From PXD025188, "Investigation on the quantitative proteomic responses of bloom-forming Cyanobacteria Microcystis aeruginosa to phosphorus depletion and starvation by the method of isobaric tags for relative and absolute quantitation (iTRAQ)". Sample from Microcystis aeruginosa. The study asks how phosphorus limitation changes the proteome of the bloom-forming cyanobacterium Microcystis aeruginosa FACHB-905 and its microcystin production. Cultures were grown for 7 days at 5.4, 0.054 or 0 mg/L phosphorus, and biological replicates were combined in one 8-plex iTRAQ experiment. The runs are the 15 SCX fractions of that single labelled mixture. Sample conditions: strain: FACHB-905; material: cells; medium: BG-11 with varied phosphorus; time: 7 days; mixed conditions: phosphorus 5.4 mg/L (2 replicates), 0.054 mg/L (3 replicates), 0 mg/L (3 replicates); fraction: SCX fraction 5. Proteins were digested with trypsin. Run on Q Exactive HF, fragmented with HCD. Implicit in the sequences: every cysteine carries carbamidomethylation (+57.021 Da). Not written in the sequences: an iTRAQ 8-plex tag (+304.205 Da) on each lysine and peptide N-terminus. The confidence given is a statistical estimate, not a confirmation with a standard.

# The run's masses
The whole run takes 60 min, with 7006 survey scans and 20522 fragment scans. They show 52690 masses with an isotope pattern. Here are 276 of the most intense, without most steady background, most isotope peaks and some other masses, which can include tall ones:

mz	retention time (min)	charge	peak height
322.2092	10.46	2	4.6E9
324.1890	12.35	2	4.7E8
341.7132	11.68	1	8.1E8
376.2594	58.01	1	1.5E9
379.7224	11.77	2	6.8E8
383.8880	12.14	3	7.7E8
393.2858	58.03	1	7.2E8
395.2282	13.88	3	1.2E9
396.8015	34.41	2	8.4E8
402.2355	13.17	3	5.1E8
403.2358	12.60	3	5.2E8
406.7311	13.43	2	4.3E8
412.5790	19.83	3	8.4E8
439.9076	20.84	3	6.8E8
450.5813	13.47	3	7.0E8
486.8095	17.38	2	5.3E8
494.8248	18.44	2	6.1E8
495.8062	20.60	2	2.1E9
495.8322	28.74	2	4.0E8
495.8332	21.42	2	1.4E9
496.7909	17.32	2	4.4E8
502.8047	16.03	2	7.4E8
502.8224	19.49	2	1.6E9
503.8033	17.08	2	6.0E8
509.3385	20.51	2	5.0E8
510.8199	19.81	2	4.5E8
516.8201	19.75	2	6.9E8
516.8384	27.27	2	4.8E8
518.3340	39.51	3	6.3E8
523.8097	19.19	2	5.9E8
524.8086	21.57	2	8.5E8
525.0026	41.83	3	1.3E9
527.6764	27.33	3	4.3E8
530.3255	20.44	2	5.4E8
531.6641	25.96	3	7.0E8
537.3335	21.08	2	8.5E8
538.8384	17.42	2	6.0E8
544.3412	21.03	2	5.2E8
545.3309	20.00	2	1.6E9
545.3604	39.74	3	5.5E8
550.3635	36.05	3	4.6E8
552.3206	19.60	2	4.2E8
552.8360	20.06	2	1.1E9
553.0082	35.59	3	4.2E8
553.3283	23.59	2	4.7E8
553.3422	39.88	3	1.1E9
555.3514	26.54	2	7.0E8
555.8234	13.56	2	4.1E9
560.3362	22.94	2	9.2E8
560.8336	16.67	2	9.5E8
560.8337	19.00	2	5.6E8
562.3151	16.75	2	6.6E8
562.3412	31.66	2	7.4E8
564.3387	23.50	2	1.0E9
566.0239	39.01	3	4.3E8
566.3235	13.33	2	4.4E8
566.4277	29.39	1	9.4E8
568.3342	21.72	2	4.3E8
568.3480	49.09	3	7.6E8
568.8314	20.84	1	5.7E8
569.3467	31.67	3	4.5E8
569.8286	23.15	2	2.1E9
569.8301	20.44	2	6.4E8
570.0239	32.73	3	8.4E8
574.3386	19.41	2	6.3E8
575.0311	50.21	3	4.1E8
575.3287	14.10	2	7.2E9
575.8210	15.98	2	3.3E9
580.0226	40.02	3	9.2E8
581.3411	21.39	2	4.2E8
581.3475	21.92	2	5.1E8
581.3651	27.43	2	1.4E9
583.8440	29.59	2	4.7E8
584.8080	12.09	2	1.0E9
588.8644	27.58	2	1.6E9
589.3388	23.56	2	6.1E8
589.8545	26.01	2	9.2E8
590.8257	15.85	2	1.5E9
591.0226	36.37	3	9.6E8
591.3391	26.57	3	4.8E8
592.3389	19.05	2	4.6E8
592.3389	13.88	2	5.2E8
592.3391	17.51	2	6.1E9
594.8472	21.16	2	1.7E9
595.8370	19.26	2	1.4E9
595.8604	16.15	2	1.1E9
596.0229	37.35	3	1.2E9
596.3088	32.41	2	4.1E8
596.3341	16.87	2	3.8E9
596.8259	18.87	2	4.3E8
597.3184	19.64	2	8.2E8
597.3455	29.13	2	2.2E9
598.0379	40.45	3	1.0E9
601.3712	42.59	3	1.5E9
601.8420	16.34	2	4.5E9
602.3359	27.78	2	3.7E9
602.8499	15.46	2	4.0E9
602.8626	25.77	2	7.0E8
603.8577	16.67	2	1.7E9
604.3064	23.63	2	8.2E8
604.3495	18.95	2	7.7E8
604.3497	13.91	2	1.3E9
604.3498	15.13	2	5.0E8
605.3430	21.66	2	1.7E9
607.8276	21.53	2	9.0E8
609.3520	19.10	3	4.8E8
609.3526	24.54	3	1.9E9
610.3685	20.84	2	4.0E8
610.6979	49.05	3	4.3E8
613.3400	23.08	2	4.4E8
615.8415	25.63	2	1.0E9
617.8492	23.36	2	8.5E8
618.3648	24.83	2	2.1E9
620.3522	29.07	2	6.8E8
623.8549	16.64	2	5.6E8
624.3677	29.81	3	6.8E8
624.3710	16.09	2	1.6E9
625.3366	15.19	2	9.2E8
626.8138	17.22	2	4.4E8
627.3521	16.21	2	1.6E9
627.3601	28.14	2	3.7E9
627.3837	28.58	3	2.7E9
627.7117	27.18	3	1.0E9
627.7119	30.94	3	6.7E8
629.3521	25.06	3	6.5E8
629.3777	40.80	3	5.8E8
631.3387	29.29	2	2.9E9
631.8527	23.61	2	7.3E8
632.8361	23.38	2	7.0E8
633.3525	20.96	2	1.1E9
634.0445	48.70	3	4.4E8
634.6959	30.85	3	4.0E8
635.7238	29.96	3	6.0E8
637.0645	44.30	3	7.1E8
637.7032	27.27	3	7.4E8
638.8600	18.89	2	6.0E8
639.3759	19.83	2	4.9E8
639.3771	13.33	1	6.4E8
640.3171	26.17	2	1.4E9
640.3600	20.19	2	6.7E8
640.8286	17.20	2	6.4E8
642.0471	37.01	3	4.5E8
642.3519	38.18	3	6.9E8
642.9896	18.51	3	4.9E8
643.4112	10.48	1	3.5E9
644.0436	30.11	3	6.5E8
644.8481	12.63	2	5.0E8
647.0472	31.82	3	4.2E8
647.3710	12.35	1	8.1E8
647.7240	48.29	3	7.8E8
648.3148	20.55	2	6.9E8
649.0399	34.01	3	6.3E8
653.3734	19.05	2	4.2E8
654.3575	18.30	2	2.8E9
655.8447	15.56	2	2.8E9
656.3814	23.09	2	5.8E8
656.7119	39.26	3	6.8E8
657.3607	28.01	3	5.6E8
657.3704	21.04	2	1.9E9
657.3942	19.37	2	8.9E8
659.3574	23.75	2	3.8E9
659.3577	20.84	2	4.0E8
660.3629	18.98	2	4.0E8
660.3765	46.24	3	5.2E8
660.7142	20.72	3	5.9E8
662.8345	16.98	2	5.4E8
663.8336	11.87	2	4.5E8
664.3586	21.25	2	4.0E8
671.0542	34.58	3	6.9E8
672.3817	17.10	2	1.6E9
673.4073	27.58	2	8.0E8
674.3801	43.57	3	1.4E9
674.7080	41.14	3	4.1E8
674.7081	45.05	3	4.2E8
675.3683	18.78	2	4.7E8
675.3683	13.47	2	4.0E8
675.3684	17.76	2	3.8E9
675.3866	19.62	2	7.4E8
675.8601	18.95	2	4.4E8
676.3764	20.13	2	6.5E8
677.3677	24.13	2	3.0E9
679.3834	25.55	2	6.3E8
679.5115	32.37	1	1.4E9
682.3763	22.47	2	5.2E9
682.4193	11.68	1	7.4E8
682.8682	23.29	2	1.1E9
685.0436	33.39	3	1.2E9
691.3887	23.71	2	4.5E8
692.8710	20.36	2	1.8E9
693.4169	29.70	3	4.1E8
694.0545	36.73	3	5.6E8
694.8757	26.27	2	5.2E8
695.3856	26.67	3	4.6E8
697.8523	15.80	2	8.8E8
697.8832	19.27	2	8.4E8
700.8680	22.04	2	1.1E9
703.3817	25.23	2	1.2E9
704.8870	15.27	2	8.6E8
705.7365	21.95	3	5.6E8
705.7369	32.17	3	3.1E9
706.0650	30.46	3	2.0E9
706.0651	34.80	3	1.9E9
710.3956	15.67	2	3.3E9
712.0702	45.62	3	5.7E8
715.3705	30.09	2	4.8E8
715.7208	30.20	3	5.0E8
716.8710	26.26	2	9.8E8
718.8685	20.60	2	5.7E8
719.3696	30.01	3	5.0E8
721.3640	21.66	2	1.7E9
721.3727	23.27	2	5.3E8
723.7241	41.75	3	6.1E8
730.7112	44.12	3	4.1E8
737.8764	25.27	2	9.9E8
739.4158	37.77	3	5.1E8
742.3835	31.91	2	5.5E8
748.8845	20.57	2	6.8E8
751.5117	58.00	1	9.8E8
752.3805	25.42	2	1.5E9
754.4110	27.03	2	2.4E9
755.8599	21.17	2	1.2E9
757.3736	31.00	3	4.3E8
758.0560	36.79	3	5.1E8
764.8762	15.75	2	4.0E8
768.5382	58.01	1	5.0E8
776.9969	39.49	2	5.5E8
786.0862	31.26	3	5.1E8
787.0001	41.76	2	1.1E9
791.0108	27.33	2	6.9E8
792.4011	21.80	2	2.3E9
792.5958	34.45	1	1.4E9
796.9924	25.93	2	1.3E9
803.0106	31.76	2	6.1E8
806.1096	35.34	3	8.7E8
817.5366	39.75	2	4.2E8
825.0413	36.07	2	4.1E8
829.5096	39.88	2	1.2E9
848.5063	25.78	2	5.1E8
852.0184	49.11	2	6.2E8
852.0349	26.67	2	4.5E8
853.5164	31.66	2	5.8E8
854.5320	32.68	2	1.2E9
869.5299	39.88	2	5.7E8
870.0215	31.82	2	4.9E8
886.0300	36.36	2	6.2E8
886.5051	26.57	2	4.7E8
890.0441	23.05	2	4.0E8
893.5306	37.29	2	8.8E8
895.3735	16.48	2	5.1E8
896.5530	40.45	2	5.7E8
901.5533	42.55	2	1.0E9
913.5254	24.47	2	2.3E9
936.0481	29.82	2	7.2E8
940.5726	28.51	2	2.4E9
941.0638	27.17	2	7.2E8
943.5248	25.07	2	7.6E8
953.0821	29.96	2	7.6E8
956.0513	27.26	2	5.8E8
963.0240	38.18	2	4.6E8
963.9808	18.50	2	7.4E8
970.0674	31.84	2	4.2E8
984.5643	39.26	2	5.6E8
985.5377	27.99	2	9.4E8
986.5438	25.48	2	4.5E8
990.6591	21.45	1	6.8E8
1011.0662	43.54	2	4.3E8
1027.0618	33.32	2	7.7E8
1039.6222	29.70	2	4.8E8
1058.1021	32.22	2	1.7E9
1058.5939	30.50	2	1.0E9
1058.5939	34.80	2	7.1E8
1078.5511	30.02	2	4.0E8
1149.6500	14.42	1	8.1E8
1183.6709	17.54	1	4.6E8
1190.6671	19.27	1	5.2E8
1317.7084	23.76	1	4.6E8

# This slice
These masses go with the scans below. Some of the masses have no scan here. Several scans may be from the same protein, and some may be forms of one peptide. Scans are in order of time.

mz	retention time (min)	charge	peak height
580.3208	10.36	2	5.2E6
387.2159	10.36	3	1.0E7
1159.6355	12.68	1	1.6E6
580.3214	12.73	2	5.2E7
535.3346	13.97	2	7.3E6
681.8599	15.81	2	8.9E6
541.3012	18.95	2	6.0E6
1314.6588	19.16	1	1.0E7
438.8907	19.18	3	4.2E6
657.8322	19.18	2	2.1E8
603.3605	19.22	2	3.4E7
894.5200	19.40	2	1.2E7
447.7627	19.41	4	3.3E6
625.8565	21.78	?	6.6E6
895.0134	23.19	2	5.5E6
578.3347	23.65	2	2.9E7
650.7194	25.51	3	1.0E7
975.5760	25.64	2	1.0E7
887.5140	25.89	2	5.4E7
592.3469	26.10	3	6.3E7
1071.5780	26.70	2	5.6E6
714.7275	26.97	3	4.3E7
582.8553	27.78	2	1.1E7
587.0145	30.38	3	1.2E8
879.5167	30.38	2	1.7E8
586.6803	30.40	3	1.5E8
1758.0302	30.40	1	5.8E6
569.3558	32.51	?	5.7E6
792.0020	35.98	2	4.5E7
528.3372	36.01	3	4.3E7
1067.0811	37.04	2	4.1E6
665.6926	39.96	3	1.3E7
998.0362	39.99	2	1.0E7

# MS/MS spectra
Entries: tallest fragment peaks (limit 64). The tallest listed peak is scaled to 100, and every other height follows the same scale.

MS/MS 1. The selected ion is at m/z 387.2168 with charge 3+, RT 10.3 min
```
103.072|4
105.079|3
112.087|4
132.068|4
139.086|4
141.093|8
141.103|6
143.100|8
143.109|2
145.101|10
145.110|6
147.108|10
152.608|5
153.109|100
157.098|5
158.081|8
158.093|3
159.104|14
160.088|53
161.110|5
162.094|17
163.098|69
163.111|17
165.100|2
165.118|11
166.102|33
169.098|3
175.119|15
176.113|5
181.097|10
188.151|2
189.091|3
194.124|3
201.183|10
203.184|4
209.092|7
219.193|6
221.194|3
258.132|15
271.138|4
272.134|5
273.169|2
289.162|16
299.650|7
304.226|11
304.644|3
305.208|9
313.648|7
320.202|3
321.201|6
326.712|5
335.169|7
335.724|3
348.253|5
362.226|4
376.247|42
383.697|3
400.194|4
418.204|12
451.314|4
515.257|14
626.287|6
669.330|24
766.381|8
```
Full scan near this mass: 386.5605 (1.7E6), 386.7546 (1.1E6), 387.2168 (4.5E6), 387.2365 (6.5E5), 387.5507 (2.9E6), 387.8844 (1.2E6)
Peak identities: 112.087 = immonium R-NH3; 158.093 = y1-NH3; 175.119 = y1; 258.132 = y4^2; 272.134 = y2-NH3; 289.162 = y2; 299.650 = y5-H2O^2; 335.169 = y6-H2O^2; 348.253 = a1; 376.247 = b1; 383.697 = y7-H2O^2; 400.194 = y3-H2O; 418.204 = y3; 515.257 = y4; 669.330 = y6-H2O; 766.381 = y7-H2O
Interpretation: APATPENR, probability 99%
Source protein: Nuclear transport factor 2 family protein (MAE_21730, B0JFZ0)

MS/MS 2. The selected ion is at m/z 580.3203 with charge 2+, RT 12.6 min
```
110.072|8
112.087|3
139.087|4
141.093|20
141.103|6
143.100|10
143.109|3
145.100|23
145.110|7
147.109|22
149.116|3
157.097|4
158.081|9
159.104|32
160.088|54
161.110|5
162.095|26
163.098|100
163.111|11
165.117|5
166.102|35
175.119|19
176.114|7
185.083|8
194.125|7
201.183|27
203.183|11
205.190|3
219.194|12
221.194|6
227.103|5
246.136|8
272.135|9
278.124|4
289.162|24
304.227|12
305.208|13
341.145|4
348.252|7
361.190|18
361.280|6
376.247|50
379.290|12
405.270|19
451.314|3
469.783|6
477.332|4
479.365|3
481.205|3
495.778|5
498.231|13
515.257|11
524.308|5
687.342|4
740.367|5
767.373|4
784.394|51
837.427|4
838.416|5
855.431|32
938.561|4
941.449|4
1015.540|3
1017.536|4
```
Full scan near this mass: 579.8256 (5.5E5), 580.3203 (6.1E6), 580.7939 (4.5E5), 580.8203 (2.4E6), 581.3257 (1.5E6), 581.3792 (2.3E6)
The same neutral mass as scan 1, in a different charge state, but 2 min later. Recurring here: scan 1's b1, y1, y2 and y4.
Peak identities: 112.087 = immonium R-NH3; 175.119 = y1; 272.135 = y2-NH3; 289.162 = y2; 341.145 = int. PEN; 348.252 = a1; 376.247 = b1; 498.231 = y4-NH3; 515.257 = y4; 687.342 = y6; 767.373 = y7-NH3; 784.394 = y7
Interpretation: APATPENR, probability 99%
Source protein: Nuclear transport factor 2 family protein (MAE_21730, B0JFZ0)

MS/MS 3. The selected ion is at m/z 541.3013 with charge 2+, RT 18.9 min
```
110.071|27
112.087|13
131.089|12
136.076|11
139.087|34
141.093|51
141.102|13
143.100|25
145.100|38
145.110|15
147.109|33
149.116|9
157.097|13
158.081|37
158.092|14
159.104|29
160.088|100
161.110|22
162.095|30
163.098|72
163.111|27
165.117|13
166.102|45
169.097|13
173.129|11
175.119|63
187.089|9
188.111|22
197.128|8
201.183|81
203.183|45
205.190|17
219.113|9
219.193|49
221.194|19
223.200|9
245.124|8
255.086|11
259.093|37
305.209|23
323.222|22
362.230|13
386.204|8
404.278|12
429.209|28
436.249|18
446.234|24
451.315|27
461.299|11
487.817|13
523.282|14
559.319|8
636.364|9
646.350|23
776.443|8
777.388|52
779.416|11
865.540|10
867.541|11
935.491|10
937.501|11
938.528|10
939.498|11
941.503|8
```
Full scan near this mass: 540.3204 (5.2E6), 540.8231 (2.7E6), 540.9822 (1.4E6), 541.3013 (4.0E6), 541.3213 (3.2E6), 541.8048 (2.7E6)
Peak identities: 112.087 = immonium R-NH3; 158.092 = y1-NH3; 175.119 = y1; 245.124 = y2-NH3; 429.209 = y4-NH3; 436.249 = b1; 446.234 = y4; 523.282 = b2; 559.319 = y5; 636.364 = b3; 646.350 = y6
Interpretation: MSLPSSR, probability 90%
Source protein: ATP-dependent Clp protease proteolytic subunit (clpP, B0JL95)

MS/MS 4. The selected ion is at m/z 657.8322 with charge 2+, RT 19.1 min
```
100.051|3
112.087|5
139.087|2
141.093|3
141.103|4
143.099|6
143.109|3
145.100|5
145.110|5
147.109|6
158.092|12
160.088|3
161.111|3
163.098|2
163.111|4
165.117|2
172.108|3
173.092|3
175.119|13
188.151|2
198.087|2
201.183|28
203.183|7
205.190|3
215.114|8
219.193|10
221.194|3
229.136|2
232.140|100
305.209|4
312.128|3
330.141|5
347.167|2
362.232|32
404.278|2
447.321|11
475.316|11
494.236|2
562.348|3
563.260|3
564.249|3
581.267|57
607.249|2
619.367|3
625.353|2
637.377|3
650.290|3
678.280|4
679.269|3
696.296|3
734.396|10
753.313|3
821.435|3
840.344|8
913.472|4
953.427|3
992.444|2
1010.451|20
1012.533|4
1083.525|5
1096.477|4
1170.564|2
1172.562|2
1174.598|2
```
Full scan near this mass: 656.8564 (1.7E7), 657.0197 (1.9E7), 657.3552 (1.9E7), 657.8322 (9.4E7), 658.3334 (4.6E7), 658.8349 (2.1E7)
Peak identities: 112.087 = immonium R-NH3; 158.092 = y1-NH3; 175.119 = y1; 215.114 = y2-NH3; 232.140 = y2; 305.209 = tag ion; 330.141 = y3-NH3; 347.167 = y3; 362.232 = b1; 447.321 = a2; 475.316 = b2; 494.236 = y4; 562.348 = b3; 563.260 = y5-H2O; 581.267 = y5; 619.367 = b4; 678.280 = y6-H2O; 679.269 = y6-NH3; 696.296 = y6; 734.396 = b5; 753.313 = y7; 821.435 = b6; 840.344 = y8; 953.427 = y9; 1083.525 = b8
Interpretation: GISGN(deam)SFDGR, probability 99%
Source protein: Large ribosomal subunit protein uL5 (rplE, B0JHZ1)

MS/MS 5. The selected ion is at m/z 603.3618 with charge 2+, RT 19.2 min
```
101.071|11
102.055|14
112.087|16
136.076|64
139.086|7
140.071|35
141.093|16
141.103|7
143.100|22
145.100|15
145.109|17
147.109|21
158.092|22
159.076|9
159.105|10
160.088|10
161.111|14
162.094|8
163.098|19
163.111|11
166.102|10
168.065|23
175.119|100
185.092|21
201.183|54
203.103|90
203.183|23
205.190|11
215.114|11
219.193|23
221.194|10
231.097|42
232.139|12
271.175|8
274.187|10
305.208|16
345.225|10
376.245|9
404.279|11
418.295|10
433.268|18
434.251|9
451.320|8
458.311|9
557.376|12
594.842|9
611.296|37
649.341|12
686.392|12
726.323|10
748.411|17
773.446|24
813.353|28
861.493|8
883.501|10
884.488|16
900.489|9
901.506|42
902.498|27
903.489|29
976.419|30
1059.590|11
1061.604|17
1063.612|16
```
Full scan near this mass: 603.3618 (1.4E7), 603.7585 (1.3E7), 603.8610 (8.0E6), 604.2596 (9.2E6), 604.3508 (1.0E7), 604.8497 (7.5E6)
Peak identities: 101.071 = immonium Q; 102.055 = immonium E; 112.087 = immonium R-NH3; 158.092 = y1-NH3; 175.119 = y1; 215.114 = y2-NH3; 232.139 = y2; 345.225 = y3; 433.268 = b1; 458.311 = y4; 557.376 = y5; 594.842 = parent-NH3^2; 649.341 = b3; 748.411 = b4; 773.446 = y7; 861.493 = b5
Interpretation: QSEVIIGR, probability 99%
Source protein: DUF3747 domain-containing protein (MAE_09580, B0JRN0)

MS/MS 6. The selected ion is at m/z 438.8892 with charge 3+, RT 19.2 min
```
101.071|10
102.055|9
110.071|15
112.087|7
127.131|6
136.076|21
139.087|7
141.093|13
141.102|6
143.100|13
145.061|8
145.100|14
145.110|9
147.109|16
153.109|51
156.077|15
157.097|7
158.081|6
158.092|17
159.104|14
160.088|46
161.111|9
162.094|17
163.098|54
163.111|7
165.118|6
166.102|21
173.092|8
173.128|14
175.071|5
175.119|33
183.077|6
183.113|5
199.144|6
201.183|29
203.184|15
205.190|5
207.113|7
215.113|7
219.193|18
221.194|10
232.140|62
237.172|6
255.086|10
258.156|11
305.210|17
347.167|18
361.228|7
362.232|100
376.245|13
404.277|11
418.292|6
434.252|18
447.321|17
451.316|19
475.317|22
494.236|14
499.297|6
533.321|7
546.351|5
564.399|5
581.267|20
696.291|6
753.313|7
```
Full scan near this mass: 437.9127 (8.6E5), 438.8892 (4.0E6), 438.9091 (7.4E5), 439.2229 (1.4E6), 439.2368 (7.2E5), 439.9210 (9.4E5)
The same neutral mass as scan 4, in a different charge state and at about the same time. The peaks in common include scan 4's b2, y1, y2, y3, y4, y5, y6 and y7.
Peak identities: 112.087 = immonium R-NH3; 158.092 = y1-NH3; 175.119 = y1; 215.113 = y2-NH3; 232.140 = y2; 305.210 = tag ion; 347.167 = y3; 362.232 = b1; 447.321 = a2; 475.317 = b2; 494.236 = y4; 581.267 = y5; 696.291 = y6; 753.313 = y7
Interpretation: GISGN(deam)SFDGR, probability 98%
Source protein: Large ribosomal subunit protein uL5 (rplE, B0JHZ1)

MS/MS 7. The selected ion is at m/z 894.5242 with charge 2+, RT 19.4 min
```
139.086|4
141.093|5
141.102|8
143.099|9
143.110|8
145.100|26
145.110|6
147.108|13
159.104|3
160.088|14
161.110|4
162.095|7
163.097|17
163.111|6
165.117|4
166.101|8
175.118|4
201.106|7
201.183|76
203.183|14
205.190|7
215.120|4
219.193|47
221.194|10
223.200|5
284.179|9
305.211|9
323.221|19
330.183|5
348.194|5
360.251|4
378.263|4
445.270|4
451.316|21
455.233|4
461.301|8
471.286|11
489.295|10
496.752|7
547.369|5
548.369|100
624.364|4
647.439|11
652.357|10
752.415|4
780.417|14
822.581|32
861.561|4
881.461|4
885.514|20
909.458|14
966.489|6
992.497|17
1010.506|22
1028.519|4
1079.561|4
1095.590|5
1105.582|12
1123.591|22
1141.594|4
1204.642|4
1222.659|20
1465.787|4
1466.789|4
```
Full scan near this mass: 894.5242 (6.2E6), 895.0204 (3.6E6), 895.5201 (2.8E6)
Peak identities: 305.211 = tag ion; 378.263 = a1; 451.316 = y1; 489.295 = b2-H2O; 548.369 = y2; 647.439 = y3; 652.357 = b3-H2O; 780.417 = b4-H2O; 861.561 = y5; 885.514 = parent-H2O^2; 909.458 = b5-H2O; 1010.506 = b6-H2O; 1028.519 = b6; 1123.591 = b7-H2O; 1141.594 = b7; 1222.659 = b8-H2O
Interpretation: TTYQETIVPK, probability 90%
Source protein: Large ribosomal subunit protein uL5 (rplE, B0JHZ1)

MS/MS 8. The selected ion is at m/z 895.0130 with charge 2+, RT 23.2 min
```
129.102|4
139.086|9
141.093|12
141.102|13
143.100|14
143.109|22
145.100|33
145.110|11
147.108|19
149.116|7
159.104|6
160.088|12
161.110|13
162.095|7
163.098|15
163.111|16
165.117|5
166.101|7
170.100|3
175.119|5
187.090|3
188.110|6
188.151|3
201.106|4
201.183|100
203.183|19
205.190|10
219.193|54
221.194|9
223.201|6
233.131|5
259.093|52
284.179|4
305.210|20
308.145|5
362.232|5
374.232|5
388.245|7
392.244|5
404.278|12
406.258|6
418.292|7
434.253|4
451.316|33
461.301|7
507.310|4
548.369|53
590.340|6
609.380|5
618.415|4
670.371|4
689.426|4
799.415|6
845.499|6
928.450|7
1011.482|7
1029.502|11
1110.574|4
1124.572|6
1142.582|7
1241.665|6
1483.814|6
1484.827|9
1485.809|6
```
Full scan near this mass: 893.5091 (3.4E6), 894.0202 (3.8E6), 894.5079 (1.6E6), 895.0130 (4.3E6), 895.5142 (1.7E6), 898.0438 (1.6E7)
Against scan 7, the neutral mass is about 0.98 Da heavier. Shared peaks include scan 7's y1 and y2. Moved by the same mass: scan 7's b6 to 1029.502, b7 to 1142.582.
Peak identities: 305.210 = tag ion; 406.258 = b1; 451.316 = y1; 507.310 = b2; 548.369 = y2; 670.371 = b3; 799.415 = b4; 928.450 = b5; 1011.482 = b6-H2O; 1029.502 = b6; 1124.572 = b7-H2O; 1142.582 = b7; 1241.665 = b8
Interpretation: TTYQ(deam)ETIVPK, probability 99%
Source protein: Large ribosomal subunit protein uL5 (rplE, B0JHZ1)

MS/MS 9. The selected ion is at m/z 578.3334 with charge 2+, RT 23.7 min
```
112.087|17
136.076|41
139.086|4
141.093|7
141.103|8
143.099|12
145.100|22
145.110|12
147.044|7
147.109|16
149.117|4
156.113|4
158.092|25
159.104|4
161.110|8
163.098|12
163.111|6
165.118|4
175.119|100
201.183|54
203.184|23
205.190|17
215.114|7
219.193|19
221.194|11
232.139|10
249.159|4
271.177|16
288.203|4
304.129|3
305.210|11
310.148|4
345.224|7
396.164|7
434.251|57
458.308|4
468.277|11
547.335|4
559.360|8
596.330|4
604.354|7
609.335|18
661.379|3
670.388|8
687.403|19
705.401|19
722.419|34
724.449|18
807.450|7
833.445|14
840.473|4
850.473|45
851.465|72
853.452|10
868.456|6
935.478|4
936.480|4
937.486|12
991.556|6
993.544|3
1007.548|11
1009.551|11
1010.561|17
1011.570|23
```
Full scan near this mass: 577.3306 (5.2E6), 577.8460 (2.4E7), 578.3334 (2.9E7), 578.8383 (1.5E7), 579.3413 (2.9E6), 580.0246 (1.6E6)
Peak identities: 112.087 = immonium R-NH3; 136.076 = immonium Y; 158.092 = y1-NH3; 175.119 = y1; 271.177 = y2-NH3; 288.203 = y2; 305.210 = tag ion; 434.251 = b1; 547.335 = b2; 604.354 = b3; 609.335 = y5; 687.403 = b4-H2O; 705.401 = b4; 722.419 = y6; 840.473 = a5; 850.473 = b5-H2O; 868.456 = b5
Interpretation: EIGTYLR, probability 99%
Source protein: Cytoskeleton protein RodZ-like C-terminal domain-containing protein (MAE_41780, B0JS42)

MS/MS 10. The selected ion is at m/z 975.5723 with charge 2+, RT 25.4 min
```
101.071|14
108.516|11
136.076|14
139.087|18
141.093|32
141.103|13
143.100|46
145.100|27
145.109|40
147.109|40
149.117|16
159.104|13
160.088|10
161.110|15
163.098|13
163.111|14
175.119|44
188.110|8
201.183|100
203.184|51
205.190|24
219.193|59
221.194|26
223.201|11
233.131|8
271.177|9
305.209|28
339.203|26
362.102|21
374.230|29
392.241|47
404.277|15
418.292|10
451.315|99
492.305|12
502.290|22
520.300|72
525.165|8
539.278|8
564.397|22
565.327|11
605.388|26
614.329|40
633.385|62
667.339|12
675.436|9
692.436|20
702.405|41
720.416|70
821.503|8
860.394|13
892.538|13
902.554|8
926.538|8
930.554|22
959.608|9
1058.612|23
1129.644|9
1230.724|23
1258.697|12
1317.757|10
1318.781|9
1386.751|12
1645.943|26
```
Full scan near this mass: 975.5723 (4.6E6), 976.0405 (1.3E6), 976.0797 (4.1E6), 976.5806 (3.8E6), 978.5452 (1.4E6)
Peak identities: 101.071 = immonium Q; 305.209 = tag ion; 339.203 = int. PLQ; 392.241 = b1; 451.315 = y1; 492.305 = a2; 502.290 = b2-H2O; 520.300 = b2; 539.278 = int. PLQAE; 564.397 = y2; 605.388 = a3; 633.385 = b3; 667.339 = int. PLQAEQ; 675.436 = y3-NH3; 702.405 = b4-H2O; 720.416 = b4; 821.503 = y4; 892.538 = y5; 902.554 = a6; 930.554 = b6; 1058.612 = b7; 1129.644 = b8; 1230.724 = y8; 1258.697 = b9; 1317.757 = y9; 1386.751 = b10
Interpretation: SQLSPLQAEQIK, probability 99%
Source protein: Cytoskeleton protein RodZ-like C-terminal domain-containing protein (MAE_41780, B0JS42)

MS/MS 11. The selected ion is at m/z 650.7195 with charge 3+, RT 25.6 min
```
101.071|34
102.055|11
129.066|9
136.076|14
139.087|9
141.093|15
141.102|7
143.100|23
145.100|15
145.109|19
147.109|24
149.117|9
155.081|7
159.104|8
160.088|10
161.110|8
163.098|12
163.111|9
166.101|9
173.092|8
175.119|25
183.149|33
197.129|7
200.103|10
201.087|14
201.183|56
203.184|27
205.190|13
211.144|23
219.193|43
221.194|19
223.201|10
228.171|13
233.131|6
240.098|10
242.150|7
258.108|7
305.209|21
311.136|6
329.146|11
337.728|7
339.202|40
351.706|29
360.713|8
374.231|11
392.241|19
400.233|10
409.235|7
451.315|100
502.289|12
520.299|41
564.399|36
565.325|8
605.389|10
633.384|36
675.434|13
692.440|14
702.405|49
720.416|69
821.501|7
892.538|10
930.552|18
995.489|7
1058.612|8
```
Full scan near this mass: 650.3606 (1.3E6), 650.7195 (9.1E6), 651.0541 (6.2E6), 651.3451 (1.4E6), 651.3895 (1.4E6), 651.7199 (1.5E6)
The same neutral mass as scan 10, at another charge and at about the same time. Recurring here: scan 10's b3, b4, b6, b7, y1, y2, y4 and y5.
Peak identities: 101.071 = immonium Q; 102.055 = immonium E; 305.209 = tag ion; 311.136 = int. QAE-H2O; 329.146 = int. QAE; 339.202 = int. PLQ; 392.241 = b1; 451.315 = y1; 502.289 = b2-H2O; 520.299 = b2; 564.399 = y2; 605.389 = a3; 633.384 = b3; 675.434 = y3-NH3; 702.405 = b4-H2O; 720.416 = b4; 821.501 = y4; 892.538 = y5; 930.552 = b6; 1058.612 = b7
Interpretation: SQLSPLQAEQIK, probability 99%
Source protein: Cytoskeleton protein RodZ-like C-terminal domain-containing protein (MAE_41780, B0JS42)

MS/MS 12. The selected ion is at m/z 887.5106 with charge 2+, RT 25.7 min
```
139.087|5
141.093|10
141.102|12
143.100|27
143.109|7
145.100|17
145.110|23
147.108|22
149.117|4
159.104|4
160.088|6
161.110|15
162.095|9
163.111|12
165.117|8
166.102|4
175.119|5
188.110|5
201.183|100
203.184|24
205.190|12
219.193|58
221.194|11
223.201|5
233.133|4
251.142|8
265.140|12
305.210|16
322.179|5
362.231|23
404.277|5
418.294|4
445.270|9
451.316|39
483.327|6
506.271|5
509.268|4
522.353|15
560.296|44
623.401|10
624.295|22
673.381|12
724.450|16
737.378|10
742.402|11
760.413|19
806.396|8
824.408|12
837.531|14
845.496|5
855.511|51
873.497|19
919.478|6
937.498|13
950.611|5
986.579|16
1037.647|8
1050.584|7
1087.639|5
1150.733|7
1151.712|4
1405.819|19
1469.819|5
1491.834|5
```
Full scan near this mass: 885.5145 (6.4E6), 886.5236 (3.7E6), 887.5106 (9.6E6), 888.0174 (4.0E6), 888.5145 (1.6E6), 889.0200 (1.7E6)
Peak identities: 305.210 = tag ion; 362.231 = b1; 445.270 = b2-CH4SO; 451.316 = y1; 509.268 = b2; 522.353 = y2; 560.296 = b3-CH4SO; 623.401 = y3; 624.295 = b3; 673.381 = b4-CH4SO; 724.450 = y4; 737.378 = b4; 760.413 = b5-CH4SO; 806.396 = b5-H2O; 824.408 = b5; 837.531 = y5; 855.511 = parent-CH4SO^2; 873.497 = b6-CH4SO; 919.478 = b6-H2O; 937.498 = b6; 950.611 = y6; 986.579 = b7-CH4SO; 1037.647 = y7; 1050.584 = b7; 1150.733 = y8
Interpretation: GM(ox)DISIITTAK, probability 99%
Source protein: Large ribosomal subunit protein uL5 (rplE, B0JHZ1)

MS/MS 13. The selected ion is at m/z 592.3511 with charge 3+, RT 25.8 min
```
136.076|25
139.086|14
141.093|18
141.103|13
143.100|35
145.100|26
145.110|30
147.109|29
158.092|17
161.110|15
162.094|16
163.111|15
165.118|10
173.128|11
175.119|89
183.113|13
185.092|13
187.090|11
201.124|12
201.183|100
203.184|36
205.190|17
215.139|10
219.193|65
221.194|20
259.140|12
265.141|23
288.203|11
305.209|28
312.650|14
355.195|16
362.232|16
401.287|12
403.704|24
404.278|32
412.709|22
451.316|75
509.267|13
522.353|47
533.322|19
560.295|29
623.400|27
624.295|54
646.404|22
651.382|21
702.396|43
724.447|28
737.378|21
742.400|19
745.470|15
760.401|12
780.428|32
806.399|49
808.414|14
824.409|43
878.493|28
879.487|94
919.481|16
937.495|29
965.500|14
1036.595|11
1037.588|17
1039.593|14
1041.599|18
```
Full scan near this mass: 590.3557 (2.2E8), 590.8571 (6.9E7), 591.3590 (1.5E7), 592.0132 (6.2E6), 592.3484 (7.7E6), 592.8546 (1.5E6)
Peak identities: 305.209 = tag ion; 362.232 = b1; 451.316 = y1; 509.267 = b2; 522.353 = y2; 560.295 = b3-CH4SO; 623.400 = y3; 624.295 = b3; 724.447 = y4; 737.378 = b4; 806.399 = b5-H2O; 824.409 = b5; 919.481 = b6-H2O; 937.495 = b6
Interpretation: GM(ox)DISIITTAK at M+1, probability 90%
Source protein: Large ribosomal subunit protein uL5 (rplE, B0JHZ1)

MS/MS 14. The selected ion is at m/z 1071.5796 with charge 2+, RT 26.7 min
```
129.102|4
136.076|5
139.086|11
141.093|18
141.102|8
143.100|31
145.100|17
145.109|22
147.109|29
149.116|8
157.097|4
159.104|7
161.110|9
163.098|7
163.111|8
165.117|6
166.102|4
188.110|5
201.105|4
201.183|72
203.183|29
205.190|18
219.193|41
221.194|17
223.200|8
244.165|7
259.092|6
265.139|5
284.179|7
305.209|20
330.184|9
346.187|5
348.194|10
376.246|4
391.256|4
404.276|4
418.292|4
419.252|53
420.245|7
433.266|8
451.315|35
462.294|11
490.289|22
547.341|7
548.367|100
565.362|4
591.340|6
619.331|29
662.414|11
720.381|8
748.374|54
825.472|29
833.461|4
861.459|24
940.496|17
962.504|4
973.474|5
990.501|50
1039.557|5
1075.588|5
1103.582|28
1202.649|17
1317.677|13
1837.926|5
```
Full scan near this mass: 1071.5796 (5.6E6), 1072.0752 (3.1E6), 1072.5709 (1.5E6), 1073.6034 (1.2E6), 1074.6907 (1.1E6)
Peak identities: 136.076 = immonium Y; 259.092 = int. EE; 305.209 = tag ion; 391.256 = a1; 419.252 = b1; 451.315 = y1; 462.294 = a2; 490.289 = b2; 548.367 = y2; 591.340 = a3; 619.331 = b3; 662.414 = y3; 720.381 = a4; 748.374 = b4; 825.472 = y4; 833.461 = a5; 861.459 = b5; 940.496 = y5; 962.504 = a6; 973.474 = b6-NH3; 990.501 = b6; 1039.557 = y6; 1075.588 = a7; 1103.582 = b7; 1202.649 = b8; 1317.677 = b9
Interpretation: NAEEIEIVN(deam)YNPK, probability 99%
Source protein: UDP-glucose 4-epimerase (MAE_46480, B0JUM2)

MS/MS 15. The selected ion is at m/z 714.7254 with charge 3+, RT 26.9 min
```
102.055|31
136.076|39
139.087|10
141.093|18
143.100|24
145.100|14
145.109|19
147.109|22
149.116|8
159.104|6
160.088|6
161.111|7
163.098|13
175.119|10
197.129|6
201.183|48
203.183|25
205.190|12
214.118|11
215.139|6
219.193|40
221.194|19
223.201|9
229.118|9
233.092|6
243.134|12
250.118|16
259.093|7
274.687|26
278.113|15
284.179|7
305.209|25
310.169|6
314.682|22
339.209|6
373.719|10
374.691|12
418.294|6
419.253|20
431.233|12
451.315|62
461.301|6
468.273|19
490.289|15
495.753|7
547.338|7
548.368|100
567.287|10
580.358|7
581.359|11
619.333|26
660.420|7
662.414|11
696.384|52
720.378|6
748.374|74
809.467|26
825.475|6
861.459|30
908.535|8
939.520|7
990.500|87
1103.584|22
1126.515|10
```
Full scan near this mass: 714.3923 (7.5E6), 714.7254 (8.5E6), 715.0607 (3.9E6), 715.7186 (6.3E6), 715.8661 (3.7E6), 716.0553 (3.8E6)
Peak identities: 102.055 = immonium E; 136.076 = immonium Y; 214.118 = int. VN; 215.139 = int. EI-CO; 243.134 = int. EI; 250.118 = int. NY-CO; 259.093 = int. EE; 274.687 = y2^2; 278.113 = int. NY; 305.209 = tag ion; 419.253 = b1; 451.315 = y1; 490.289 = b2; 548.368 = y2; 619.333 = b3; 662.414 = y3; 720.378 = a4; 748.374 = b4; 825.475 = y4; 861.459 = b5; 939.520 = y5; 990.500 = b6; 1103.584 = b7
Interpretation: NAEEIEIVNYNPK at M+1, probability 99%
Source protein: UDP-glucose 4-epimerase (MAE_46480, B0JUM2)

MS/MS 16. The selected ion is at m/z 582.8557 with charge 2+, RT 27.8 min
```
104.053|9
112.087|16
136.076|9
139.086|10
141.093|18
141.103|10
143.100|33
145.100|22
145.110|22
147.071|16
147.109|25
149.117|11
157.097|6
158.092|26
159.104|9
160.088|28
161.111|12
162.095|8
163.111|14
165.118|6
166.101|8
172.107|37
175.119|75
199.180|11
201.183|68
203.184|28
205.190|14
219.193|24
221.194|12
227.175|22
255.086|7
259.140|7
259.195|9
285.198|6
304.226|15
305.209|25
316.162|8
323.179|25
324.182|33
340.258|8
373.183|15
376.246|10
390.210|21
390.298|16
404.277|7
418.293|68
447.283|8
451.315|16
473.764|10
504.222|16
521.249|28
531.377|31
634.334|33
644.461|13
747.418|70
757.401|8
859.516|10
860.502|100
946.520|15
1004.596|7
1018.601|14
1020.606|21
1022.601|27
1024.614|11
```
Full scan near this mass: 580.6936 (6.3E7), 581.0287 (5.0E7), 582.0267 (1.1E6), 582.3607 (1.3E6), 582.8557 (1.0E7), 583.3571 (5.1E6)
Peak identities: 104.053 = immonium M; 112.087 = immonium R-NH3; 158.092 = y1-NH3; 175.119 = y1; 259.140 = y2-NH3; 316.162 = y3-NH3; 373.183 = y4-NH3; 390.210 = y4; 390.298 = a1; 418.293 = b1; 504.222 = y5-NH3; 521.249 = y5; 531.377 = b2; 634.334 = y6; 644.461 = b3; 747.418 = y7
Interpretation: ILIMGGTR, probability 99%
Source protein: UDP-glucose 4-epimerase (MAE_46480, B0JUM2)

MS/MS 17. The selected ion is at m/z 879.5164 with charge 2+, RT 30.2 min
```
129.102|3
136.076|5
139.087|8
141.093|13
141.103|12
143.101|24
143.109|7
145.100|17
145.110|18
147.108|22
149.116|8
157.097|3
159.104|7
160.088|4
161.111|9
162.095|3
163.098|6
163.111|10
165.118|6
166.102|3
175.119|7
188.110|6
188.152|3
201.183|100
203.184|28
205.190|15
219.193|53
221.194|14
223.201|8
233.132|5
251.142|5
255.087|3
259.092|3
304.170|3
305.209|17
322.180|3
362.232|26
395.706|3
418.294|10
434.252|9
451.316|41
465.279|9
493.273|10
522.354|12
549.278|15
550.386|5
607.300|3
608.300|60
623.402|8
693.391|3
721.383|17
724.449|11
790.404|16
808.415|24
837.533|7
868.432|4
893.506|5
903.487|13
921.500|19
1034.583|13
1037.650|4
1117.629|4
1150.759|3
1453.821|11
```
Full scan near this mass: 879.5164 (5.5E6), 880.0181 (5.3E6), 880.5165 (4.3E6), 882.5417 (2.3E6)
Compared with scan 12, the neutral mass is about 15.99 Da lighter. Recurring here: that scan's b1, y1, y2, y3, y4, y5 and y7. Moved by the same mass: that scan's b2 to 493.273, b3 to 608.300, b4 to 721.383, b5 to 808.415, b6 to 921.500.
Peak identities: 305.209 = tag ion; 362.232 = b1; 451.316 = y1; 465.279 = a2; 493.273 = b2; 522.354 = y2; 608.300 = b3; 623.402 = y3; 693.391 = a4; 721.383 = b4; 724.449 = y4; 790.404 = b5-H2O; 808.415 = b5; 837.533 = y5; 893.506 = a6; 903.487 = b6-H2O; 921.500 = b6; 1034.583 = b7; 1037.650 = y7; 1117.629 = b8-H2O
Interpretation: GMDISIITTAK, probability 99%
Source protein: Large ribosomal subunit protein uL5 (rplE, B0JHZ1)

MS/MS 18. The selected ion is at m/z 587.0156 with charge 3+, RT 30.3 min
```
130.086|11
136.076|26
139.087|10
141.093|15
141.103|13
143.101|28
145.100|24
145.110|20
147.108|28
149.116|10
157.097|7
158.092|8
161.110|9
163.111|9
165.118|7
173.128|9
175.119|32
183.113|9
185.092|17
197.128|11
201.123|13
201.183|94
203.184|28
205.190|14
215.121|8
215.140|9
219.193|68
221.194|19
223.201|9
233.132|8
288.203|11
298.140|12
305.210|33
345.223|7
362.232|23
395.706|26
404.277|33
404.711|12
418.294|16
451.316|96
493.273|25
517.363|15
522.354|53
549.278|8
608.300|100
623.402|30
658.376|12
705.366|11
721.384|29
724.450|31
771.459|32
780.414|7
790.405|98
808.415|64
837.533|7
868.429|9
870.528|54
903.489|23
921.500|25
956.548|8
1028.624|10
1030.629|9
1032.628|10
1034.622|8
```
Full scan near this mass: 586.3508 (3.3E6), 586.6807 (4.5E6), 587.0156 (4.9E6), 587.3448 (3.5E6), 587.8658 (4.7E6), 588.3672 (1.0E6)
Peak identities: 305.210 = tag ion; 362.232 = b1; 451.316 = y1; 493.273 = b2; 522.354 = y2; 608.300 = b3; 623.402 = y3; 721.384 = b4; 724.450 = y4; 790.405 = b5-H2O; 808.415 = b5; 837.533 = y5; 903.489 = b6-H2O; 921.500 = b6
Interpretation: GMDISIITTAK at M+1, probability 99%
Source protein: Large ribosomal subunit protein uL5 (rplE, B0JHZ1)

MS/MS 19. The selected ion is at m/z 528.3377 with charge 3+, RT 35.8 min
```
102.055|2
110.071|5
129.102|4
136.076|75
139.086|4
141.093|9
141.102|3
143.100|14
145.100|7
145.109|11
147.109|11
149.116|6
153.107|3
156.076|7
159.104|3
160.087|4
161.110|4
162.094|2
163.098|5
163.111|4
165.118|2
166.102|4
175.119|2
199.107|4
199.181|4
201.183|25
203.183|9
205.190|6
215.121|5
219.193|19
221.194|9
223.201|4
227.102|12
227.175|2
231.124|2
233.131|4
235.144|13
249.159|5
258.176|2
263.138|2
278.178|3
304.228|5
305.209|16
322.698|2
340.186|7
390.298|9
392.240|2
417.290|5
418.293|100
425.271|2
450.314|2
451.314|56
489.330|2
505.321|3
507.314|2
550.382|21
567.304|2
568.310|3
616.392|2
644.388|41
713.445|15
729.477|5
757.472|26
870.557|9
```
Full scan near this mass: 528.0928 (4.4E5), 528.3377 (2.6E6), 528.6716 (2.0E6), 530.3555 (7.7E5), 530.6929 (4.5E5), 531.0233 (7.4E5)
Peak identities: 102.055 = immonium E; 136.076 = immonium Y; 199.107 = int. PE-CO; 199.181 = int. LI-CO; 227.102 = int. PE; 227.175 = int. LI; 235.144 = int. YV-CO; 263.138 = int. YV; 305.209 = tag ion; 340.186 = int. PEL; 390.298 = a1; 418.293 = b1; 451.314 = y1; 550.382 = y2; 616.392 = a3; 644.388 = b3; 713.445 = y3; 729.477 = a4; 757.472 = b4; 870.557 = b5
Interpretation: LPELIYVK, probability 99%
Source protein: Cytoskeleton protein RodZ-like C-terminal domain-containing protein (MAE_41780, B0JS42)

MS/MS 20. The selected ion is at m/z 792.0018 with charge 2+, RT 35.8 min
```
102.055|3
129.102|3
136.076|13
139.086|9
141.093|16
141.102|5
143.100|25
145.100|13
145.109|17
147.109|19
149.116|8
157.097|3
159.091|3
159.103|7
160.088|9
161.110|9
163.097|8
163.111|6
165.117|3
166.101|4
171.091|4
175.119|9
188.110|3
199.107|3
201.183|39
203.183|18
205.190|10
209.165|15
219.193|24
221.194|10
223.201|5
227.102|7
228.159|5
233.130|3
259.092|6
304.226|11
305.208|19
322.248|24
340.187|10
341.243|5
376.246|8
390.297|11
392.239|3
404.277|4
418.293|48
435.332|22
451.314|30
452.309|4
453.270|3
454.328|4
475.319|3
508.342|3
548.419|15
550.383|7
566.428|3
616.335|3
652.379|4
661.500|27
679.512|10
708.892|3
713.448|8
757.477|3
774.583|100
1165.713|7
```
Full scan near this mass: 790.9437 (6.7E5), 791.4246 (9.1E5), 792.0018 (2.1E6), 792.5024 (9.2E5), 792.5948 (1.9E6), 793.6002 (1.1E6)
The same neutral mass as scan 19, at another charge and at about the same time. The peaks in common include that scan's b1, b4, y1, y2 and y3.
Peak identities: 102.055 = immonium E; 136.076 = immonium Y; 390.297 = a1; 418.293 = b1; 451.314 = y1; 550.383 = y2; 713.448 = y3; 757.477 = b4; 1165.713 = y7
Interpretation: LPELIYVK, probability 99%
Source protein: Cytoskeleton protein RodZ-like C-terminal domain-containing protein (MAE_41780, B0JS42)

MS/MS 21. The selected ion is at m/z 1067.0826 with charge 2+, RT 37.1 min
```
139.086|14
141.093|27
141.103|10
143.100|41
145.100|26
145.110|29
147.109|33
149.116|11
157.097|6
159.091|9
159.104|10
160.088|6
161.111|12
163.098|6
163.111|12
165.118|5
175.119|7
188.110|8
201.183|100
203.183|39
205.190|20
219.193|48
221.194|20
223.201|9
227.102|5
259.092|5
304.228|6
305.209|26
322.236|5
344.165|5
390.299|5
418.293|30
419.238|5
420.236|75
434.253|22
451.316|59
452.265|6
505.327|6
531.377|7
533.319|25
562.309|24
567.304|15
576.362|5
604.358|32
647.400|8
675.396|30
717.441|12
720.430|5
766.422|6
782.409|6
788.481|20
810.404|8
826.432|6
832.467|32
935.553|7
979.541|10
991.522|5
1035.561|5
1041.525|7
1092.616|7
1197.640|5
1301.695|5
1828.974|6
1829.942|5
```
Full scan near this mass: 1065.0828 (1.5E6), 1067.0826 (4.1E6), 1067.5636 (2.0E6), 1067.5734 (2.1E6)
Peak identities: 305.209 = tag ion; 434.253 = b1; 451.316 = y1; 562.309 = b2; 647.400 = a3; 675.396 = b3; 788.481 = b4; 935.553 = b5; 1197.640 = y7
Interpretation: EQLIFPEIEYDK at M+1, probability 99%
Source protein: Large ribosomal subunit protein uL5 (rplE, B0JHZ1)

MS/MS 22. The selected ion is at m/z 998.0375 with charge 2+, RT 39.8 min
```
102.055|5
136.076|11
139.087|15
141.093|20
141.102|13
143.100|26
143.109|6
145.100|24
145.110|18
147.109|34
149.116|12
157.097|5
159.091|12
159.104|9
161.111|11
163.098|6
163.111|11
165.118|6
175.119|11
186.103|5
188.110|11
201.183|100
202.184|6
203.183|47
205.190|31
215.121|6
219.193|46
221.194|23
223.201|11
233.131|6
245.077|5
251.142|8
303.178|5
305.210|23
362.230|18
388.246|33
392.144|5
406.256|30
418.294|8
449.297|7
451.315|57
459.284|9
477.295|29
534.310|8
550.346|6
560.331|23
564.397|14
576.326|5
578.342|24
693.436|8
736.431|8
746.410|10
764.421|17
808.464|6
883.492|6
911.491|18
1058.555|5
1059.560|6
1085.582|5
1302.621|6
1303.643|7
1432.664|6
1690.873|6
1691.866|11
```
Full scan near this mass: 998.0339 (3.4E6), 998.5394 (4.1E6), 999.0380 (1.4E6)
Peak identities: 102.055 = immonium E; 159.091 = immonium W; 305.210 = tag ion; 392.144 = int. FED; 406.256 = b1; 449.297 = a2; 451.315 = y1; 459.284 = b2-H2O; 477.295 = b2; 550.346 = a3; 560.331 = b3-H2O; 564.397 = y2; 578.342 = b3; 693.436 = y3; 746.410 = b4-H2O; 764.421 = b4; 808.464 = y4; 883.492 = a5; 911.491 = b5; 1058.555 = b6; 1059.560 = b6 13C; 1302.621 = b8
Interpretation: TATWFFEDELK, probability 99%
Source protein: Cytochrome B6 (MAE_22005, B3DF92)

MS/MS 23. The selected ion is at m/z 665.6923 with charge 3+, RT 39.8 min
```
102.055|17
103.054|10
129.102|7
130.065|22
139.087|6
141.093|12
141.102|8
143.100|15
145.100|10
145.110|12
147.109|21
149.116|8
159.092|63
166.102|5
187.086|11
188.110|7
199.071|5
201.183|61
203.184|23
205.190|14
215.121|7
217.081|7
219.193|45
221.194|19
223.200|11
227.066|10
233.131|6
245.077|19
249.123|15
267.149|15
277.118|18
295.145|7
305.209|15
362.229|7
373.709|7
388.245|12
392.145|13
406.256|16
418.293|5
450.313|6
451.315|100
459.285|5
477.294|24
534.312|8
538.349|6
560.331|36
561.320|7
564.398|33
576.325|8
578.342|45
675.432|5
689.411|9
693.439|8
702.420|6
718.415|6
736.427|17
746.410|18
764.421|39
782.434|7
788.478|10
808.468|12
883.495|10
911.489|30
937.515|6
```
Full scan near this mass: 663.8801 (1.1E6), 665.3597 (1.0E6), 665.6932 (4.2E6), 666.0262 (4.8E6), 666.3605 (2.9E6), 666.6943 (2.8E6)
Same neutral mass as scan 22, in a different charge state and at about the same time. Shared peaks include scan 22's b2, b3, b4, b5, y1, y2, y3 and y4.
Peak identities: 102.055 = immonium E; 159.092 = immonium W; 217.081 = int. ED-CO; 227.066 = int. ED-H2O; 245.077 = int. ED; 249.123 = int. FE-CO; 267.149 = int. FF-CO; 277.118 = int. FE; 295.145 = int. FF; 305.209 = tag ion; 392.145 = int. FED; 406.256 = b1; 451.315 = y1; 459.285 = b2-H2O; 477.294 = b2; 560.331 = b3-H2O; 564.398 = y2; 578.342 = b3; 675.432 = y3-H2O; 693.439 = y3; 736.427 = a4; 746.410 = b4-H2O; 764.421 = b4; 808.468 = y4; 883.495 = a5; 911.489 = b5; 937.515 = y5
Interpretation: TATWFFEDELK, probability 99%
Source protein: Cytochrome B6 (MAE_22005, B3DF92)

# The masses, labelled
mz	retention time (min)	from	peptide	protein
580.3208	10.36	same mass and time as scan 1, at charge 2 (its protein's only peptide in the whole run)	APATPENR	Nuclear transport factor 2 family protein (B0JFZ0) (rests on one peptide)
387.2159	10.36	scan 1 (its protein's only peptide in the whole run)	APATPENR	Nuclear transport factor 2 family protein (B0JFZ0) (rests on one peptide)
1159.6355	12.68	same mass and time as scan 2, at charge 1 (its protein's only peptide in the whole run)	APATPENR	Nuclear transport factor 2 family protein (B0JFZ0) (rests on one peptide)
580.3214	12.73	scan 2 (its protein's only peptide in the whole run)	APATPENR	Nuclear transport factor 2 family protein (B0JFZ0) (rests on one peptide)
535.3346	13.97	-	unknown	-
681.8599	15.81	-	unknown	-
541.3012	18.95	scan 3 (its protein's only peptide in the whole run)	MSLPSSR	clpP (rests on one peptide)
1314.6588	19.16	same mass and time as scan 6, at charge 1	GISGN(deam)SFDGR	rplE
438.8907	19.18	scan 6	GISGN(deam)SFDGR	rplE
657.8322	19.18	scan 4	GISGN(deam)SFDGR	rplE
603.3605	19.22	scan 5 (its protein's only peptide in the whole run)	QSEVIIGR	DUF3747 domain-containing protein (B0JRN0) (rests on one peptide)
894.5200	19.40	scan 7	TTYQETIVPK	rplE
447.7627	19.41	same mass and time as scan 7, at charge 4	TTYQETIVPK	rplE
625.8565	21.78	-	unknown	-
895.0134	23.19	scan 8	TTYQ(deam)ETIVPK	rplE
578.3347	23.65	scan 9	EIGTYLR	Cytoskeleton protein RodZ-like C-terminal domain-containing protein (B0JS42)
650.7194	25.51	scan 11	SQLSPLQAEQIK	Cytoskeleton protein RodZ-like C-terminal domain-containing protein (B0JS42)
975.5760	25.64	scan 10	SQLSPLQAEQIK	Cytoskeleton protein RodZ-like C-terminal domain-containing protein (B0JS42)
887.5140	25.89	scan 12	GM(ox)DISIITTAK	rplE
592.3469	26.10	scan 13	GM(ox)DISIITTAK at M+1	rplE
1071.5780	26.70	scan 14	NAEEIEIVN(deam)YNPK	UDP-glucose 4-epimerase (B0JUM2)
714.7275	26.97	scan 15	NAEEIEIVNYNPK at M+1	UDP-glucose 4-epimerase (B0JUM2)
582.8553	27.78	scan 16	ILIMGGTR	UDP-glucose 4-epimerase (B0JUM2)
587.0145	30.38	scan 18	GMDISIITTAK at M+1	rplE
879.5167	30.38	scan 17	GMDISIITTAK	rplE
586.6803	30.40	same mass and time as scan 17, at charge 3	GMDISIITTAK	rplE
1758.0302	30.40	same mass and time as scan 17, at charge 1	GMDISIITTAK	rplE
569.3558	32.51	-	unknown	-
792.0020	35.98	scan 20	LPELIYVK	Cytoskeleton protein RodZ-like C-terminal domain-containing protein (B0JS42)
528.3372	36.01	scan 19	LPELIYVK	Cytoskeleton protein RodZ-like C-terminal domain-containing protein (B0JS42)
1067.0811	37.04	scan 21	EQLIFPEIEYDK at M+1	rplE
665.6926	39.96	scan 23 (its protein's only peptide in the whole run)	TATWFFEDELK	Cytochrome B6 (B3DF92) (rests on one peptide)
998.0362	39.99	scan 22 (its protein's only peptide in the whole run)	TATWFFEDELK	Cytochrome B6 (B3DF92) (rests on one peptide)

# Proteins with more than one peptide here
- Scans 4, 6, 7, 8, 12, 13, 17, 18 and 21: 4 peptides of Large ribosomal subunit protein uL5 (rplE, B0JHZ1). These scans cover residues 7-16, 117-126, 135-146 and 152-162 of its 179 residues.
- Scans 9, 10, 11, 19 and 20: 3 peptides of Cytoskeleton protein RodZ-like C-terminal domain-containing protein (MAE_41780, B0JS42). These scans cover residues 2-20 and 55-62 of its 283 residues.
- Scans 14, 15 and 16: 2 peptides of UDP-glucose 4-epimerase (MAE_46480, B0JUM2). These scans cover residues 3-10 and 229-241 of its 313 residues.